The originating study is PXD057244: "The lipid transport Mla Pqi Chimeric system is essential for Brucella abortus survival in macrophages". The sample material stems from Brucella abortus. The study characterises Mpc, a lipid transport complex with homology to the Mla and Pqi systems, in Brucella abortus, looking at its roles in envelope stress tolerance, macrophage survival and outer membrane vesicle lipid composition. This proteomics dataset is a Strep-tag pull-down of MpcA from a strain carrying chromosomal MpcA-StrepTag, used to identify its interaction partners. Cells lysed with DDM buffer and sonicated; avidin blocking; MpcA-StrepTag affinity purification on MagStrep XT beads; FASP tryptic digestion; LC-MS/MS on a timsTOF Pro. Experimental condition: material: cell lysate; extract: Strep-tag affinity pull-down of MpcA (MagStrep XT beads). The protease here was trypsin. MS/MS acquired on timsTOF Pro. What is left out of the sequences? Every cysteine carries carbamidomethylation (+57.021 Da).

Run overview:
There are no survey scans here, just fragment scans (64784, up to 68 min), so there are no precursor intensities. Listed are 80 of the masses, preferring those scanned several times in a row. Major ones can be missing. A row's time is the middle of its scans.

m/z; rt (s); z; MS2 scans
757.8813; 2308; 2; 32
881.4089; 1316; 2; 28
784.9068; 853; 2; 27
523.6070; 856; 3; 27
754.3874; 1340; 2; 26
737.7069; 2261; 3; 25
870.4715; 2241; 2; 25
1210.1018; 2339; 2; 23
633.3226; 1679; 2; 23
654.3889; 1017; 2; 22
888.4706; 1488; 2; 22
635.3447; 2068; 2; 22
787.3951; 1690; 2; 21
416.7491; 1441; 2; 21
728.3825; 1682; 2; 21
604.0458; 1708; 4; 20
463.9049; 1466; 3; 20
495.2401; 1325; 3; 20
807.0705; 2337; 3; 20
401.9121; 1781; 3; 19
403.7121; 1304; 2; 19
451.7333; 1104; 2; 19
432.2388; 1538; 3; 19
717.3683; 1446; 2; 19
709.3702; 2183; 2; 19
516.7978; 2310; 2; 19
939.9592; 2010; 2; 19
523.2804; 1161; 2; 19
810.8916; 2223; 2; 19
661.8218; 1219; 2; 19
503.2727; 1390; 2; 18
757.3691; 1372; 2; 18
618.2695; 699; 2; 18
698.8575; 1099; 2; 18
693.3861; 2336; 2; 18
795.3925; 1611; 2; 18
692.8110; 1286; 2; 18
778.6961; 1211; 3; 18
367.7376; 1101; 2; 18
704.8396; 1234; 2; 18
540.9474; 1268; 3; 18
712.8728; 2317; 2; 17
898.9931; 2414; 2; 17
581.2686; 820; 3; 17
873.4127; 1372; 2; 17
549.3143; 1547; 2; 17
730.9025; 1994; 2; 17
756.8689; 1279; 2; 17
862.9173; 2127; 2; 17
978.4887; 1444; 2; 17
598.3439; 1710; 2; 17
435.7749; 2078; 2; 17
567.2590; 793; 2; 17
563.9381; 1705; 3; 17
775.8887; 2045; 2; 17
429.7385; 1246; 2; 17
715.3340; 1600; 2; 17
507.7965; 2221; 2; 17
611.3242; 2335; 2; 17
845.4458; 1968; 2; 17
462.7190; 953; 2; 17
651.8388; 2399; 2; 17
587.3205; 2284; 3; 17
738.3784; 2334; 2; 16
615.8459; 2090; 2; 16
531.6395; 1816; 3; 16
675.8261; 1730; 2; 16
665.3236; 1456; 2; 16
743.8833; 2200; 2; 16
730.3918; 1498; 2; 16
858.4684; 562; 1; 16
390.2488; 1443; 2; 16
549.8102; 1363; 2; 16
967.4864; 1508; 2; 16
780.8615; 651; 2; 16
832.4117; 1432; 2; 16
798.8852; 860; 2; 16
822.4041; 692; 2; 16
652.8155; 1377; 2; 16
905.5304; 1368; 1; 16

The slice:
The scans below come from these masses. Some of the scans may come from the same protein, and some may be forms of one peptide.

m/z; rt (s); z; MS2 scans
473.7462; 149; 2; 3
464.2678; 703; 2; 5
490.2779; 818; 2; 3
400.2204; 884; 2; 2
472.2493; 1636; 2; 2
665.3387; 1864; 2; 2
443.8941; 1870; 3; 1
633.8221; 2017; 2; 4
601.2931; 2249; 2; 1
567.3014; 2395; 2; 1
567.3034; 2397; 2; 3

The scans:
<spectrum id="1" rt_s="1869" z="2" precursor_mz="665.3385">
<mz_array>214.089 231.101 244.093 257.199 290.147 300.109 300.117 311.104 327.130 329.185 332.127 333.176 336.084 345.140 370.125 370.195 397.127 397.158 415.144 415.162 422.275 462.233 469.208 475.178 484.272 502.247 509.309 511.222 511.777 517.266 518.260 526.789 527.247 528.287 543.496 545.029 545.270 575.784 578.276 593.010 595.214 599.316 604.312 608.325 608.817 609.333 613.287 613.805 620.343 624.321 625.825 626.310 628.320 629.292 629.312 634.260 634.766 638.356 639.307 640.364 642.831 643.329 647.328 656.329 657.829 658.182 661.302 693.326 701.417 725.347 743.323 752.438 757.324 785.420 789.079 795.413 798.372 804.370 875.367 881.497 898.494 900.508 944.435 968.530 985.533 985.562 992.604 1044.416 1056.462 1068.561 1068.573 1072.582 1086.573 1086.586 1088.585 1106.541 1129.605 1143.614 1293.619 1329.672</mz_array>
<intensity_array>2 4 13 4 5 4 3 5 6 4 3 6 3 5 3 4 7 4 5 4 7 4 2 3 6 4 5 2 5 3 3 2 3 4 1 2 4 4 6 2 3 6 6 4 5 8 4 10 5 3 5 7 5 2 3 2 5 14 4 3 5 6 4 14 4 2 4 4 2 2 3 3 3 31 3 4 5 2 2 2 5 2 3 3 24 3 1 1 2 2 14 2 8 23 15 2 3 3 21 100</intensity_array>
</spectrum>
Match: NETSLFESFKK (high)
Protein: Putative binding protein BruAb2_0648 (BruAb2_0648, Q577X5)
Marked peaks: {"244.093": "b2", "257.199": "y2-H2O", "327.130": "b3-H2O", "345.140": "b3", "415.144": "b4-NH3", "422.275": "y3", "484.272": "y8-H2O(2+)", "509.309": "y4", "511.222": "internal-FESF", "527.247": "b5-H2O", "599.316": "y10-H2O(2+)", "608.325": "y10(2+)", "620.343": "y5-H2O", "638.356": "y5", "656.329": "precursor-H2O(2+)", "785.420": "y6", "898.494": "y7", "985.533": "y8", "1068.573": "y9-H2O", "1086.586": "y9", "1329.672": "precursor"}

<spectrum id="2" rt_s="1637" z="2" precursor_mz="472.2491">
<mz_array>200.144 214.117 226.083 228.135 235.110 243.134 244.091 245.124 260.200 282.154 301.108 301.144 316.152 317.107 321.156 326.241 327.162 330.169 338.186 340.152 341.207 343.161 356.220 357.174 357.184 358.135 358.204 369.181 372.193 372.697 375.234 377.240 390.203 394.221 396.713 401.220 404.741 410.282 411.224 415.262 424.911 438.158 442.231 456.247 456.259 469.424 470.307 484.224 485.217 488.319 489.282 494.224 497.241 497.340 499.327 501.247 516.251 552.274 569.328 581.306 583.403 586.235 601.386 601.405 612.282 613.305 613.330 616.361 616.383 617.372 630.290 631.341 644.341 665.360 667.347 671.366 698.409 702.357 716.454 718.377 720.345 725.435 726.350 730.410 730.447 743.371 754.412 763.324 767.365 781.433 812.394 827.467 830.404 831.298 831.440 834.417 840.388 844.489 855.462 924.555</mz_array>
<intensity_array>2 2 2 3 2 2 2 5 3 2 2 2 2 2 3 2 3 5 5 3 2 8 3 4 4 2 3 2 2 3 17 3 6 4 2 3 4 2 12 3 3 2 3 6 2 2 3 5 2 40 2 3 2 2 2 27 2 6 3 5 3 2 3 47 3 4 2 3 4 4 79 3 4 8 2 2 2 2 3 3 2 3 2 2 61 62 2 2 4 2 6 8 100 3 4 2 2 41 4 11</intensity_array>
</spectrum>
Match: ISIEYYR (high)
Protein: Putative binding protein BruAb2_0648 (BruAb2_0648, Q577X5)
Marked peaks: {"321.156": "y2-NH3", "330.169": "internal-SIE", "338.186": "y2", "372.193": "y5(2+)", "484.224": "y3-NH3", "501.247": "y3", "612.282": "y4-H2O", "630.290": "y4", "726.350": "y5-NH3", "743.371": "y5", "812.394": "y6-H2O", "830.404": "y6"}
Likely interfering peptide: VNELILSR, charge 2, m/z 472.28; its peaks: b3 343.161, y3 375.234, b4 456.247, y4 488.319, b5 569.328, y5 601.405, y6 730.447, y7 844.489

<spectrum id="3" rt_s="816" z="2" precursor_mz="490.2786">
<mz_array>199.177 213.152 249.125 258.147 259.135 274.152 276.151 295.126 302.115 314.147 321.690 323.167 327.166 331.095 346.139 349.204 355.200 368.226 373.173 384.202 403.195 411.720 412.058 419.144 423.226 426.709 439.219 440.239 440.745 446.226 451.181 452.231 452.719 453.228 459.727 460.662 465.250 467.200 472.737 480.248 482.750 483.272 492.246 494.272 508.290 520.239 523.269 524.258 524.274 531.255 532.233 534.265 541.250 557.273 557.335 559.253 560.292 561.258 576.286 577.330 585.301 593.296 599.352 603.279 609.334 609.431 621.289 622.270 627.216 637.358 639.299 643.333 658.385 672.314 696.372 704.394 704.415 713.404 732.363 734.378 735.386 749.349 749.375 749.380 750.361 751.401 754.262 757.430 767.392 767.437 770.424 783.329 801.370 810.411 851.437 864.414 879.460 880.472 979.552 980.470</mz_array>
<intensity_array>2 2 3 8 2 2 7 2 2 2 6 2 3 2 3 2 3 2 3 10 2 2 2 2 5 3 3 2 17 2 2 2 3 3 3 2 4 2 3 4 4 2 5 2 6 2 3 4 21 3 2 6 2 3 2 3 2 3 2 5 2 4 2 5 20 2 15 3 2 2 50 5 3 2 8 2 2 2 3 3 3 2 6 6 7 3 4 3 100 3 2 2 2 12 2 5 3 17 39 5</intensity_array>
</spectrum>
Match: VIKDTFEK (high)
Protein: Putative binding protein BruAb2_0648 (BruAb2_0648, Q577X5)
Marked peaks: {"249.125": "internal-TF", "258.147": "y2-H2O", "276.151": "y2", "384.202": "y6(2+)", "423.226": "y3", "440.745": "y7(2+)", "492.246": "internal-KDTF", "524.274": "y4", "557.335": "b5", "621.289": "y5-H2O", "622.270": "y5-NH3", "639.299": "y5", "704.394": "b6", "749.380": "y6-H2O", "750.361": "y6-NH3", "767.392": "y6", "880.472": "y7", "979.552": "precursor"}

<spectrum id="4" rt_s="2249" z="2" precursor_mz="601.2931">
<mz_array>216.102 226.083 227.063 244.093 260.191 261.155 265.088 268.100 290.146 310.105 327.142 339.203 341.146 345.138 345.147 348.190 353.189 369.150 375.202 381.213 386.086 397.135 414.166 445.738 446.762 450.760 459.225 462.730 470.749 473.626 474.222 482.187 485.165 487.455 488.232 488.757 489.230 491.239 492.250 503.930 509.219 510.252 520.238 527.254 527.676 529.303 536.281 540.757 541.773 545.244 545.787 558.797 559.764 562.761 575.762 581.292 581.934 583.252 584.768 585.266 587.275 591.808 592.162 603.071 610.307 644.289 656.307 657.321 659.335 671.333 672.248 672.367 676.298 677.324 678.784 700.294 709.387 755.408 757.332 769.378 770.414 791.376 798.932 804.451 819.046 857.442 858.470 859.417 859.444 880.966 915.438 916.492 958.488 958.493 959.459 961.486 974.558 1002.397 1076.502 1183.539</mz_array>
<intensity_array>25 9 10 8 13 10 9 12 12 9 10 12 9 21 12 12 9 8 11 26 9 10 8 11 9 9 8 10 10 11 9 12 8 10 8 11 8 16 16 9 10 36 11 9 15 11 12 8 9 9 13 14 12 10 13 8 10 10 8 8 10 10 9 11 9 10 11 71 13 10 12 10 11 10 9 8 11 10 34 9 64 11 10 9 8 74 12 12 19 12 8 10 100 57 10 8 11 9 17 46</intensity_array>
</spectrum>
Compared with scan 1, this peptide measures about 128.09 Da lighter. The peaks in common include scan 1's b2 and b3. Shifted by that mass: scan 1's y4 to 381.213 (y3 here), y5 to 510.252 (y4 here), y6 to 657.321 (y5 here), y7 to 770.414 (y6 here), y8 to 857.442 (y7 here).
Match: NETSLFESFK (high)
Protein: Putative binding protein BruAb2_0648 (BruAb2_0648, Q577X5)
Marked peaks: {"226.083": "b2-H2O", "227.063": "b2-NH3", "244.093": "b2", "345.138": "b3", "348.190": "internal-SLF", "381.213": "y3", "414.166": "b4-H2O", "470.749": "y8-H2O(2+)", "492.250": "y4-H2O", "510.252": "y4", "527.254": "b5-H2O", "657.321": "y5", "770.414": "y6", "857.442": "y7", "958.488": "y8"}

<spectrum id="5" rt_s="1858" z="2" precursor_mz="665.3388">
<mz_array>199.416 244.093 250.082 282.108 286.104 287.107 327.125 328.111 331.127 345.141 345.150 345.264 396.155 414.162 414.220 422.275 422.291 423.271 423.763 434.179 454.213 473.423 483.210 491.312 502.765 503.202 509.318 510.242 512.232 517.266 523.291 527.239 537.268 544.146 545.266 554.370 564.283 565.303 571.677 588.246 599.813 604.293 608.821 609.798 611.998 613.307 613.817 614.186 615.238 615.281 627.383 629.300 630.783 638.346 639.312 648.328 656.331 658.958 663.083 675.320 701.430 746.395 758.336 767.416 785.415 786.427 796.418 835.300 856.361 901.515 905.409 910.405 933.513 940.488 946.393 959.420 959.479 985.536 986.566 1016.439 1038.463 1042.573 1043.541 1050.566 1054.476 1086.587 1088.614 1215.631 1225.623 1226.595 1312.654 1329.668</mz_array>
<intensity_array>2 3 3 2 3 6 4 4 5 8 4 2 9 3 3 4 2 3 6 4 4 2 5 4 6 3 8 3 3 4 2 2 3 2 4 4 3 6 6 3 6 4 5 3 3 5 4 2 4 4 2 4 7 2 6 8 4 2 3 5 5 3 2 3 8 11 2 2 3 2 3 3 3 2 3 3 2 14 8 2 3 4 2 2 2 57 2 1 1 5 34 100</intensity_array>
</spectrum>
The same precursor as scan 1 and at about the same time. Recurring here: that scan's b2, b3, y3, y4, y5, y6, y8 and y9.
Match: NETSLFESFKK (high)
Protein: Putative binding protein BruAb2_0648 (BruAb2_0648, Q577X5)
Marked peaks: {"244.093": "b2", "327.125": "b3-H2O", "328.111": "b3-NH3", "345.141": "b3", "414.162": "b4-H2O", "422.275": "y3", "509.318": "y4", "517.266": "a5", "527.239": "b5-H2O", "545.266": "b5", "599.813": "y10-NH3(2+)", "638.346": "y5", "656.331": "precursor-H2O(2+)", "767.416": "y6-H2O", "785.415": "y6", "985.536": "y8", "1086.587": "y9", "1215.631": "y10", "1329.668": "precursor"}

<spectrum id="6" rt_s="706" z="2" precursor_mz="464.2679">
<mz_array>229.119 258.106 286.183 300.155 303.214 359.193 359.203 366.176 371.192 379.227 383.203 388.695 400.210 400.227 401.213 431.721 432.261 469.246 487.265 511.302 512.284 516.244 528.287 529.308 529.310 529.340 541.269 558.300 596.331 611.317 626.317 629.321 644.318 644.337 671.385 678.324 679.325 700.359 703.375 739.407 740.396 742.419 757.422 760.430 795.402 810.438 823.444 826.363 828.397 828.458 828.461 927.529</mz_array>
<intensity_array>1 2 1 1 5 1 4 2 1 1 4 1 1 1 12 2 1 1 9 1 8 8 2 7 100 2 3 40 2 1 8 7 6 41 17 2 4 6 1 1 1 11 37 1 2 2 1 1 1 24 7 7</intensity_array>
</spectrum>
Match: VAIDPERK (high)
Protein: Putative binding protein BruAb2_0648 (BruAb2_0648, Q577X5)
Marked peaks: {"300.155": "internal-AID", "303.214": "y2", "383.203": "internal-PER", "432.261": "y3", "511.302": "y4-H2O", "512.284": "y4-NH3", "529.308": "y4", "644.337": "y5", "739.407": "y6-H2O", "740.396": "y6-NH3", "757.422": "y6", "810.438": "y7-H2O", "828.458": "y7", "927.529": "precursor"}
Likely interfering peptide: DAAIAQSPR, charge 2, m/z 464.75; its peaks: b3 258.106, y3 359.203, b4 371.192, y4 487.265, y5 558.300, y6 671.385, y7 742.419

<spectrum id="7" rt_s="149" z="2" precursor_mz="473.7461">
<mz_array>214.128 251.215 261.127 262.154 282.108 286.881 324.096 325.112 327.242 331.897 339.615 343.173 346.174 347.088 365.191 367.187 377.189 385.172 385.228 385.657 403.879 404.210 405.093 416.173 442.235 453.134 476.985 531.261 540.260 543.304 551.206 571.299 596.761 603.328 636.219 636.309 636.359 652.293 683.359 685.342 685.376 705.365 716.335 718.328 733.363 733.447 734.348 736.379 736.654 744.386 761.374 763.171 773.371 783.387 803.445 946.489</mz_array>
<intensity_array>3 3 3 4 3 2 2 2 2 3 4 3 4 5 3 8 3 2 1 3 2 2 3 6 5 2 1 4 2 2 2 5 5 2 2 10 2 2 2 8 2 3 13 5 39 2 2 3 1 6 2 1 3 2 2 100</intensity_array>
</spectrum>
Match: GRPPYNSR (high)
Protein: Putative binding protein BruAb2_0648 (BruAb2_0648, Q577X5)
Marked peaks: {"214.128": "b2", "261.127": "y4-H2O(2+)", "262.154": "y2", "343.173": "b6(2+)", "367.187": "y6(2+)", "543.304": "a5", "571.299": "b5", "636.309": "y5", "685.342": "b6", "716.335": "y6-NH3", "733.363": "y6", "946.489": "precursor"}

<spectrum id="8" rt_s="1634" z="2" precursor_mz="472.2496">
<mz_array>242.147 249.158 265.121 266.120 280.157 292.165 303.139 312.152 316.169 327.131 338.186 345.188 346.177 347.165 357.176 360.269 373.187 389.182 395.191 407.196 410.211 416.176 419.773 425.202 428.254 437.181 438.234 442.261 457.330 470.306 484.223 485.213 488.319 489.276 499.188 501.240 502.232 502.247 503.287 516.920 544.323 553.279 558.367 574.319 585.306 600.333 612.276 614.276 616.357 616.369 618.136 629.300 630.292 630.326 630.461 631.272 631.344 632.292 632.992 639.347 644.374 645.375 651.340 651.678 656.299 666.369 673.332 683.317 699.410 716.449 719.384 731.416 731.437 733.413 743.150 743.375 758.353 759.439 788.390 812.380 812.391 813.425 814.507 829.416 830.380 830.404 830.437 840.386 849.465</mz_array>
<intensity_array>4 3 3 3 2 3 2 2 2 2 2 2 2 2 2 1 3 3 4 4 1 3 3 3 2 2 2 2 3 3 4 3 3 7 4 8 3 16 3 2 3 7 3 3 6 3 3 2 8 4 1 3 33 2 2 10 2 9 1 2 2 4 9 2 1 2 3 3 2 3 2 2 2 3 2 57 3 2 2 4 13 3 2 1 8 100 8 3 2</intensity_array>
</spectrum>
The same precursor as scan 2 and at about the same time. The peaks in common include scan 2's y2, y3, y4, y5 and y6.
Match: ISIEYYR (high)
Protein: Putative binding protein BruAb2_0648 (BruAb2_0648, Q577X5)
Marked peaks: {"338.186": "y2", "407.196": "y6-NH3(2+)", "484.223": "y3-NH3", "501.240": "y3", "612.276": "y4-H2O", "630.292": "y4", "743.375": "y5", "812.391": "y6-H2O", "830.404": "y6"}

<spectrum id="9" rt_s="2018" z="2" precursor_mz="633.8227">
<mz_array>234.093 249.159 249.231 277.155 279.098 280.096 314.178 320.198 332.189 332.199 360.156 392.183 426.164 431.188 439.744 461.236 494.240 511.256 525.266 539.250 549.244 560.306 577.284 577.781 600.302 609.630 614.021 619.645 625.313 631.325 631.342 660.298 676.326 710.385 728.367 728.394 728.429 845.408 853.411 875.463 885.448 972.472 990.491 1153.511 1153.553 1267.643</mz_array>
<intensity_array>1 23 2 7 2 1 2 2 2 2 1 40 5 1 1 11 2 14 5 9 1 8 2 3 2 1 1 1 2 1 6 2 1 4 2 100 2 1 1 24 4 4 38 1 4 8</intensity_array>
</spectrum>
Match: LYDFPAVEQGK (high)
Protein: Putative binding protein BruAb2_0648 (BruAb2_0648, Q577X5)
Marked peaks: {"249.159": "a2", "277.155": "b2", "279.098": "internal-YD", "360.156": "internal-DFP", "392.183": "b3", "426.164": "internal-YDF", "461.236": "y4", "511.256": "a4", "525.266": "internal-PAVEQ", "539.250": "b4", "560.306": "y5", "577.284": "y10(2+)", "577.781": "y10(2+) isotope", "625.313": "precursor-NH3(2+)", "631.342": "y6", "710.385": "y7-H2O", "728.394": "y7", "875.463": "y8", "972.472": "y9-H2O", "990.491": "y9", "1153.553": "y10"}

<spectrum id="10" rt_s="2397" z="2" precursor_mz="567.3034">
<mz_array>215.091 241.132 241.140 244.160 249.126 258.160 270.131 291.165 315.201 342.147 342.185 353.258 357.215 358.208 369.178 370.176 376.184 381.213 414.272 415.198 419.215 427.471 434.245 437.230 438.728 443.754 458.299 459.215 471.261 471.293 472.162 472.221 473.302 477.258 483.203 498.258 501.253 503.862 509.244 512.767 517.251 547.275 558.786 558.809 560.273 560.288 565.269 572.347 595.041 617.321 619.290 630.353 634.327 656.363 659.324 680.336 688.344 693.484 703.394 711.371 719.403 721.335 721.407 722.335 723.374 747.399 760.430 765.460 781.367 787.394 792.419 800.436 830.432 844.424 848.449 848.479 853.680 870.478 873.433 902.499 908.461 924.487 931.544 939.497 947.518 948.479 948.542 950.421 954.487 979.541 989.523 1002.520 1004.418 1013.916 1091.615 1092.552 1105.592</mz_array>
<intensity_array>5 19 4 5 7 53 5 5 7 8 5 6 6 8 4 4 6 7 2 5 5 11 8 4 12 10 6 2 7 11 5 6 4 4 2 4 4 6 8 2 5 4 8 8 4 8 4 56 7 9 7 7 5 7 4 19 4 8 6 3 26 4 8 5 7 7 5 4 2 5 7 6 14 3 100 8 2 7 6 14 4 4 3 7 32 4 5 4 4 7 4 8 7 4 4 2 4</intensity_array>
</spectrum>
Match: WVEFTLNPK (high)
Protein: Putative binding protein BruAb2_0648 (BruAb2_0648, Q577X5)
Marked peaks: {"258.160": "a2", "358.208": "y3", "376.184": "internal-VEF", "415.198": "b3", "471.293": "y4", "558.786": "precursor-NH3(2+)", "719.403": "y6", "830.432": "y7-H2O", "848.449": "y7", "947.518": "y8"}

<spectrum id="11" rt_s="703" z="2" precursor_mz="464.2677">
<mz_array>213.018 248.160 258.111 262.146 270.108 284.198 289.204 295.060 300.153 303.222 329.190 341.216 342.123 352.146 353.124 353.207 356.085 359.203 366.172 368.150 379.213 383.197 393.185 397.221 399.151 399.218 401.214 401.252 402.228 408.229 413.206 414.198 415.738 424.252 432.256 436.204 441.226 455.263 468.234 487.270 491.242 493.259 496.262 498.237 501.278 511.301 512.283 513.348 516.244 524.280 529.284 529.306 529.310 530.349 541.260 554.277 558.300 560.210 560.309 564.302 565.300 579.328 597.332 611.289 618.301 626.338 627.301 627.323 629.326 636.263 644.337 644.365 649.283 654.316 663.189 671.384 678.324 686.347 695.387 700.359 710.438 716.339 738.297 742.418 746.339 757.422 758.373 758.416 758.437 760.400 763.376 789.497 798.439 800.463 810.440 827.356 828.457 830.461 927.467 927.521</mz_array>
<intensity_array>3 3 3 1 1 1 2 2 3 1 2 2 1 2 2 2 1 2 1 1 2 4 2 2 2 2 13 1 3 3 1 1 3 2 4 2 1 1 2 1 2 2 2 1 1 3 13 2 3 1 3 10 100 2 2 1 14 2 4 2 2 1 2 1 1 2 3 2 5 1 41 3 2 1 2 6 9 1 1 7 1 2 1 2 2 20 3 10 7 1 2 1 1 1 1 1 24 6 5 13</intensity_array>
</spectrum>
The same precursor as scan 6 and at about the same time. Recurring here: scan 6's y3, y4, y5, y6 and y7.
Match: VAIDPERK (high)
Protein: Putative binding protein BruAb2_0648 (BruAb2_0648, Q577X5)
Marked peaks: {"284.198": "b3", "379.213": "y6(2+)", "432.256": "y3", "455.263": "precursor-H2O(2+)", "511.301": "y4-H2O", "512.283": "y4-NH3", "529.310": "y4", "644.337": "y5", "757.422": "y6", "810.440": "y7-H2O", "828.457": "y7", "927.521": "precursor"}
Likely interfering peptide: DAAIAQSPR, charge 2, m/z 464.75; its peaks: y3 359.203, y5 558.300, y6 671.384, y7 742.418

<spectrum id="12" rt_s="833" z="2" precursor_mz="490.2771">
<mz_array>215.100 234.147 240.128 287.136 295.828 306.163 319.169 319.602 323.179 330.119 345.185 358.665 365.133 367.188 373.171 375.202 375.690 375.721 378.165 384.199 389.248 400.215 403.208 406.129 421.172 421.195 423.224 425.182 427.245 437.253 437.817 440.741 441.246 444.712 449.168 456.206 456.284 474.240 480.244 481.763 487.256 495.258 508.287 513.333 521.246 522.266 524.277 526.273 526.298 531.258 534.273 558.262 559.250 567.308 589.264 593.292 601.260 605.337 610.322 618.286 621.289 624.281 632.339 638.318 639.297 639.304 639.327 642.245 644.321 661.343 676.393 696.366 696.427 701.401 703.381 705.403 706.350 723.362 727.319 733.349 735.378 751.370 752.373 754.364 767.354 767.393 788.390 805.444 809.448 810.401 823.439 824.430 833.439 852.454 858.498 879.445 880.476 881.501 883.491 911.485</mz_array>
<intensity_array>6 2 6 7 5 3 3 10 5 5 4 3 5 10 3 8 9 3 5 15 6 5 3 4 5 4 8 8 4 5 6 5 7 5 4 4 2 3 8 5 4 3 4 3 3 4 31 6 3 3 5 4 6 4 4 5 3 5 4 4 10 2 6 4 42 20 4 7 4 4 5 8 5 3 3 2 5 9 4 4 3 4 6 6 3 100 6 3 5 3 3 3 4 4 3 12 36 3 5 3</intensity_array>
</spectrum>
Same precursor as scan 3 and at about the same time. Recurring here: that scan's y3, y5, y6, y6(2+), y7 and y7(2+).
Match: VIKDTFEK (high)
Protein: Putative binding protein BruAb2_0648 (BruAb2_0648, Q577X5)
Marked peaks: {"375.690": "y6-NH3(2+)", "378.165": "internal-TFE", "384.199": "y6(2+)", "423.224": "y3", "440.741": "y7(2+)", "456.284": "b4", "481.763": "precursor-NH3(2+)", "621.289": "y5-H2O", "639.297": "y5", "767.393": "y6", "805.444": "a7", "833.439": "b7", "880.476": "y7"}

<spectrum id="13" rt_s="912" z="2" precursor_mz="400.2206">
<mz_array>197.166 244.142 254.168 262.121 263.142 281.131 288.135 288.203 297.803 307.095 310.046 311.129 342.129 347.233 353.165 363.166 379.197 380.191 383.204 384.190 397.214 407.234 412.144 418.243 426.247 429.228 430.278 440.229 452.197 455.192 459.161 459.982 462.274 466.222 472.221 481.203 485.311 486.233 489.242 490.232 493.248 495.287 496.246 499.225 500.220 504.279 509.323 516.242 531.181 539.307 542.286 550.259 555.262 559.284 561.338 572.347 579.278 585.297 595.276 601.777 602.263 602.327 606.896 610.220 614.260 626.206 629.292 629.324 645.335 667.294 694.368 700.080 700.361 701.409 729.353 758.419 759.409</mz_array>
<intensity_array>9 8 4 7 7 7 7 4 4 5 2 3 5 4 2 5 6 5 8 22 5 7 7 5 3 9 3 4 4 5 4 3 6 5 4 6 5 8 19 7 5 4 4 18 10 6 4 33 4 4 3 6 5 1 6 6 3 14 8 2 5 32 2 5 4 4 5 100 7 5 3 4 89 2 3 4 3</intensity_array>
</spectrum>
Compared with scan 11, the neutral mass is about 128.09 Da lighter. Shifted by that mass: that scan's y5 to 516.242 (y4 here), y6 to 629.324 (y5 here), y7 to 700.361 (y6 here).
Match: VAIDPER (fairly high)
Protein: Putative binding protein BruAb2_0648 (BruAb2_0648, Q577X5)
Marked peaks: {"342.129": "internal-DPE", "383.204": "y3-H2O", "384.190": "y3-NH3", "516.242": "y4", "629.324": "y5", "700.361": "y6"}

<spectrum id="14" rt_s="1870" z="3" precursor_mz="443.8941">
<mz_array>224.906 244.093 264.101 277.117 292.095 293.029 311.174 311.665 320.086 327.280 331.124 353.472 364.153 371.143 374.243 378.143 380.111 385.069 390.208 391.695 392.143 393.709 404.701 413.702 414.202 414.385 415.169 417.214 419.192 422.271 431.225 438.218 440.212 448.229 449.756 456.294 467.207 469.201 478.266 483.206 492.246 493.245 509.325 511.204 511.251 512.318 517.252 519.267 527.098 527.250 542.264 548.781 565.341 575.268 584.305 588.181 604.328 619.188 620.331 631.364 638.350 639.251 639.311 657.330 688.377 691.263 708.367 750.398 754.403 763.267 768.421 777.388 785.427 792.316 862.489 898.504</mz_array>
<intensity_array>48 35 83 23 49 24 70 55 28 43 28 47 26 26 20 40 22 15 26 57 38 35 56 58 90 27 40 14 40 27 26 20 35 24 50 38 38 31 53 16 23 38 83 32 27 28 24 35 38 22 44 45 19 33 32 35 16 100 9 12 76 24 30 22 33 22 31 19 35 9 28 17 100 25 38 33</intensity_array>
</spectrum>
The same neutral mass as scan 1, at another charge and at about the same time. Shared peaks include scan 1's b2, y5, y6 and y7.
Match: NETSLFESFKK (fairly high)
Protein: Putative binding protein BruAb2_0648 (BruAb2_0648, Q577X5)
Marked peaks: {"244.093": "b2", "438.218": "precursor-NH3(3+)", "449.756": "y7(2+)", "527.250": "b5-H2O", "638.350": "y5", "785.427": "y6", "898.504": "y7"}

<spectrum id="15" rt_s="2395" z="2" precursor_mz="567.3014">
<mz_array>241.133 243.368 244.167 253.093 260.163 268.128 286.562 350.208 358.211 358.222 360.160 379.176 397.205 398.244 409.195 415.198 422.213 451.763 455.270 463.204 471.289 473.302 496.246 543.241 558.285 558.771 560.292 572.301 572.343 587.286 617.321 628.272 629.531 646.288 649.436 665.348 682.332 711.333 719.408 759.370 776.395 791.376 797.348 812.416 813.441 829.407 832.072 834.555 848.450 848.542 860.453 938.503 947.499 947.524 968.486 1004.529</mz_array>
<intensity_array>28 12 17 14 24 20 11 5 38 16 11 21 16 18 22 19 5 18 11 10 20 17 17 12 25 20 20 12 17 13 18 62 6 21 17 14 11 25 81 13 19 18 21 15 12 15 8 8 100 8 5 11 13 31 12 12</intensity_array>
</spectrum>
The same precursor as scan 10 and at about the same time. Recurring here: that scan's b3, y3, y4, y6, y7 and y8.
Match: WVEFTLNPK (high)
Protein: Putative binding protein BruAb2_0648 (BruAb2_0648, Q577X5)
Marked peaks: {"244.167": "y2", "358.211": "y3", "415.198": "b3", "471.289": "y4", "572.343": "y5", "719.408": "y6", "776.395": "b6", "848.450": "y7", "947.524": "y8"}

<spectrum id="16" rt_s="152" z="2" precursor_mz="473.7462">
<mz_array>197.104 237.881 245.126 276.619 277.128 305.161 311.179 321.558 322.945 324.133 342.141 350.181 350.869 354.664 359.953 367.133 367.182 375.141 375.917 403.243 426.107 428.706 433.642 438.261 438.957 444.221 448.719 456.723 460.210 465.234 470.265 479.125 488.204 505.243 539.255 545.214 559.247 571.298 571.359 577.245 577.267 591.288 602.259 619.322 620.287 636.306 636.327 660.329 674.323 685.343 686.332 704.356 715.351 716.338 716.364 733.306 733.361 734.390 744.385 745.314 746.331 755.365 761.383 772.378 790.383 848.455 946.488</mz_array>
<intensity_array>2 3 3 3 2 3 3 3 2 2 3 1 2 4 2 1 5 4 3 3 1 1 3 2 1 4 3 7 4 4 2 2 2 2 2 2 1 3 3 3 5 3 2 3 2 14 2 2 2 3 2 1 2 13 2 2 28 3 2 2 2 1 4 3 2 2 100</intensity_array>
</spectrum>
The same precursor as scan 7 and at about the same time. Shared peaks include scan 7's b5, b6, y5, y6 and y6(2+).
Match: GRPPYNSR (high)
Protein: Putative binding protein BruAb2_0648 (BruAb2_0648, Q577X5)
Marked peaks: {"197.104": "b2-NH3", "245.126": "y2-NH3", "311.179": "b3", "367.182": "y6(2+)", "465.234": "precursor-NH3(2+)", "539.255": "y4", "559.247": "internal-PPYNS", "571.298": "b5", "636.306": "y5", "685.343": "b6", "715.351": "y6-H2O", "716.338": "y6-NH3", "733.361": "y6", "772.378": "b7", "946.488": "precursor"}

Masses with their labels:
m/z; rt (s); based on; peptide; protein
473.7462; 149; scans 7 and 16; GRPPYNSR; BruAb2_0648
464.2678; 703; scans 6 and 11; VAIDPERK; BruAb2_0648
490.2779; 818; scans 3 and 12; VIKDTFEK; BruAb2_0648
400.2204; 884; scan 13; VAIDPER; BruAb2_0648
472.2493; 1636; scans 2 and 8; ISIEYYR; BruAb2_0648
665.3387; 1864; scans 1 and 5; NETSLFESFKK; BruAb2_0648
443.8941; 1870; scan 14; NETSLFESFKK; BruAb2_0648
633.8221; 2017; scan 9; LYDFPAVEQGK; BruAb2_0648
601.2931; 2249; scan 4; NETSLFESFK; BruAb2_0648
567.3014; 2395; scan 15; WVEFTLNPK; BruAb2_0648
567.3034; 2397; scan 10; WVEFTLNPK; BruAb2_0648

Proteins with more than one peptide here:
- Scans 1, 2, 3, 4, 5, 6, 7, 8, 9, 10, 11, 12, 13, 14, 15 and 16: 9 peptides of Putative binding protein BruAb2_0648 (BruAb2_0648, Q577X5). These scans cover residues 126-142, 167-174, 272-289 and 306-324 of its 615 residues.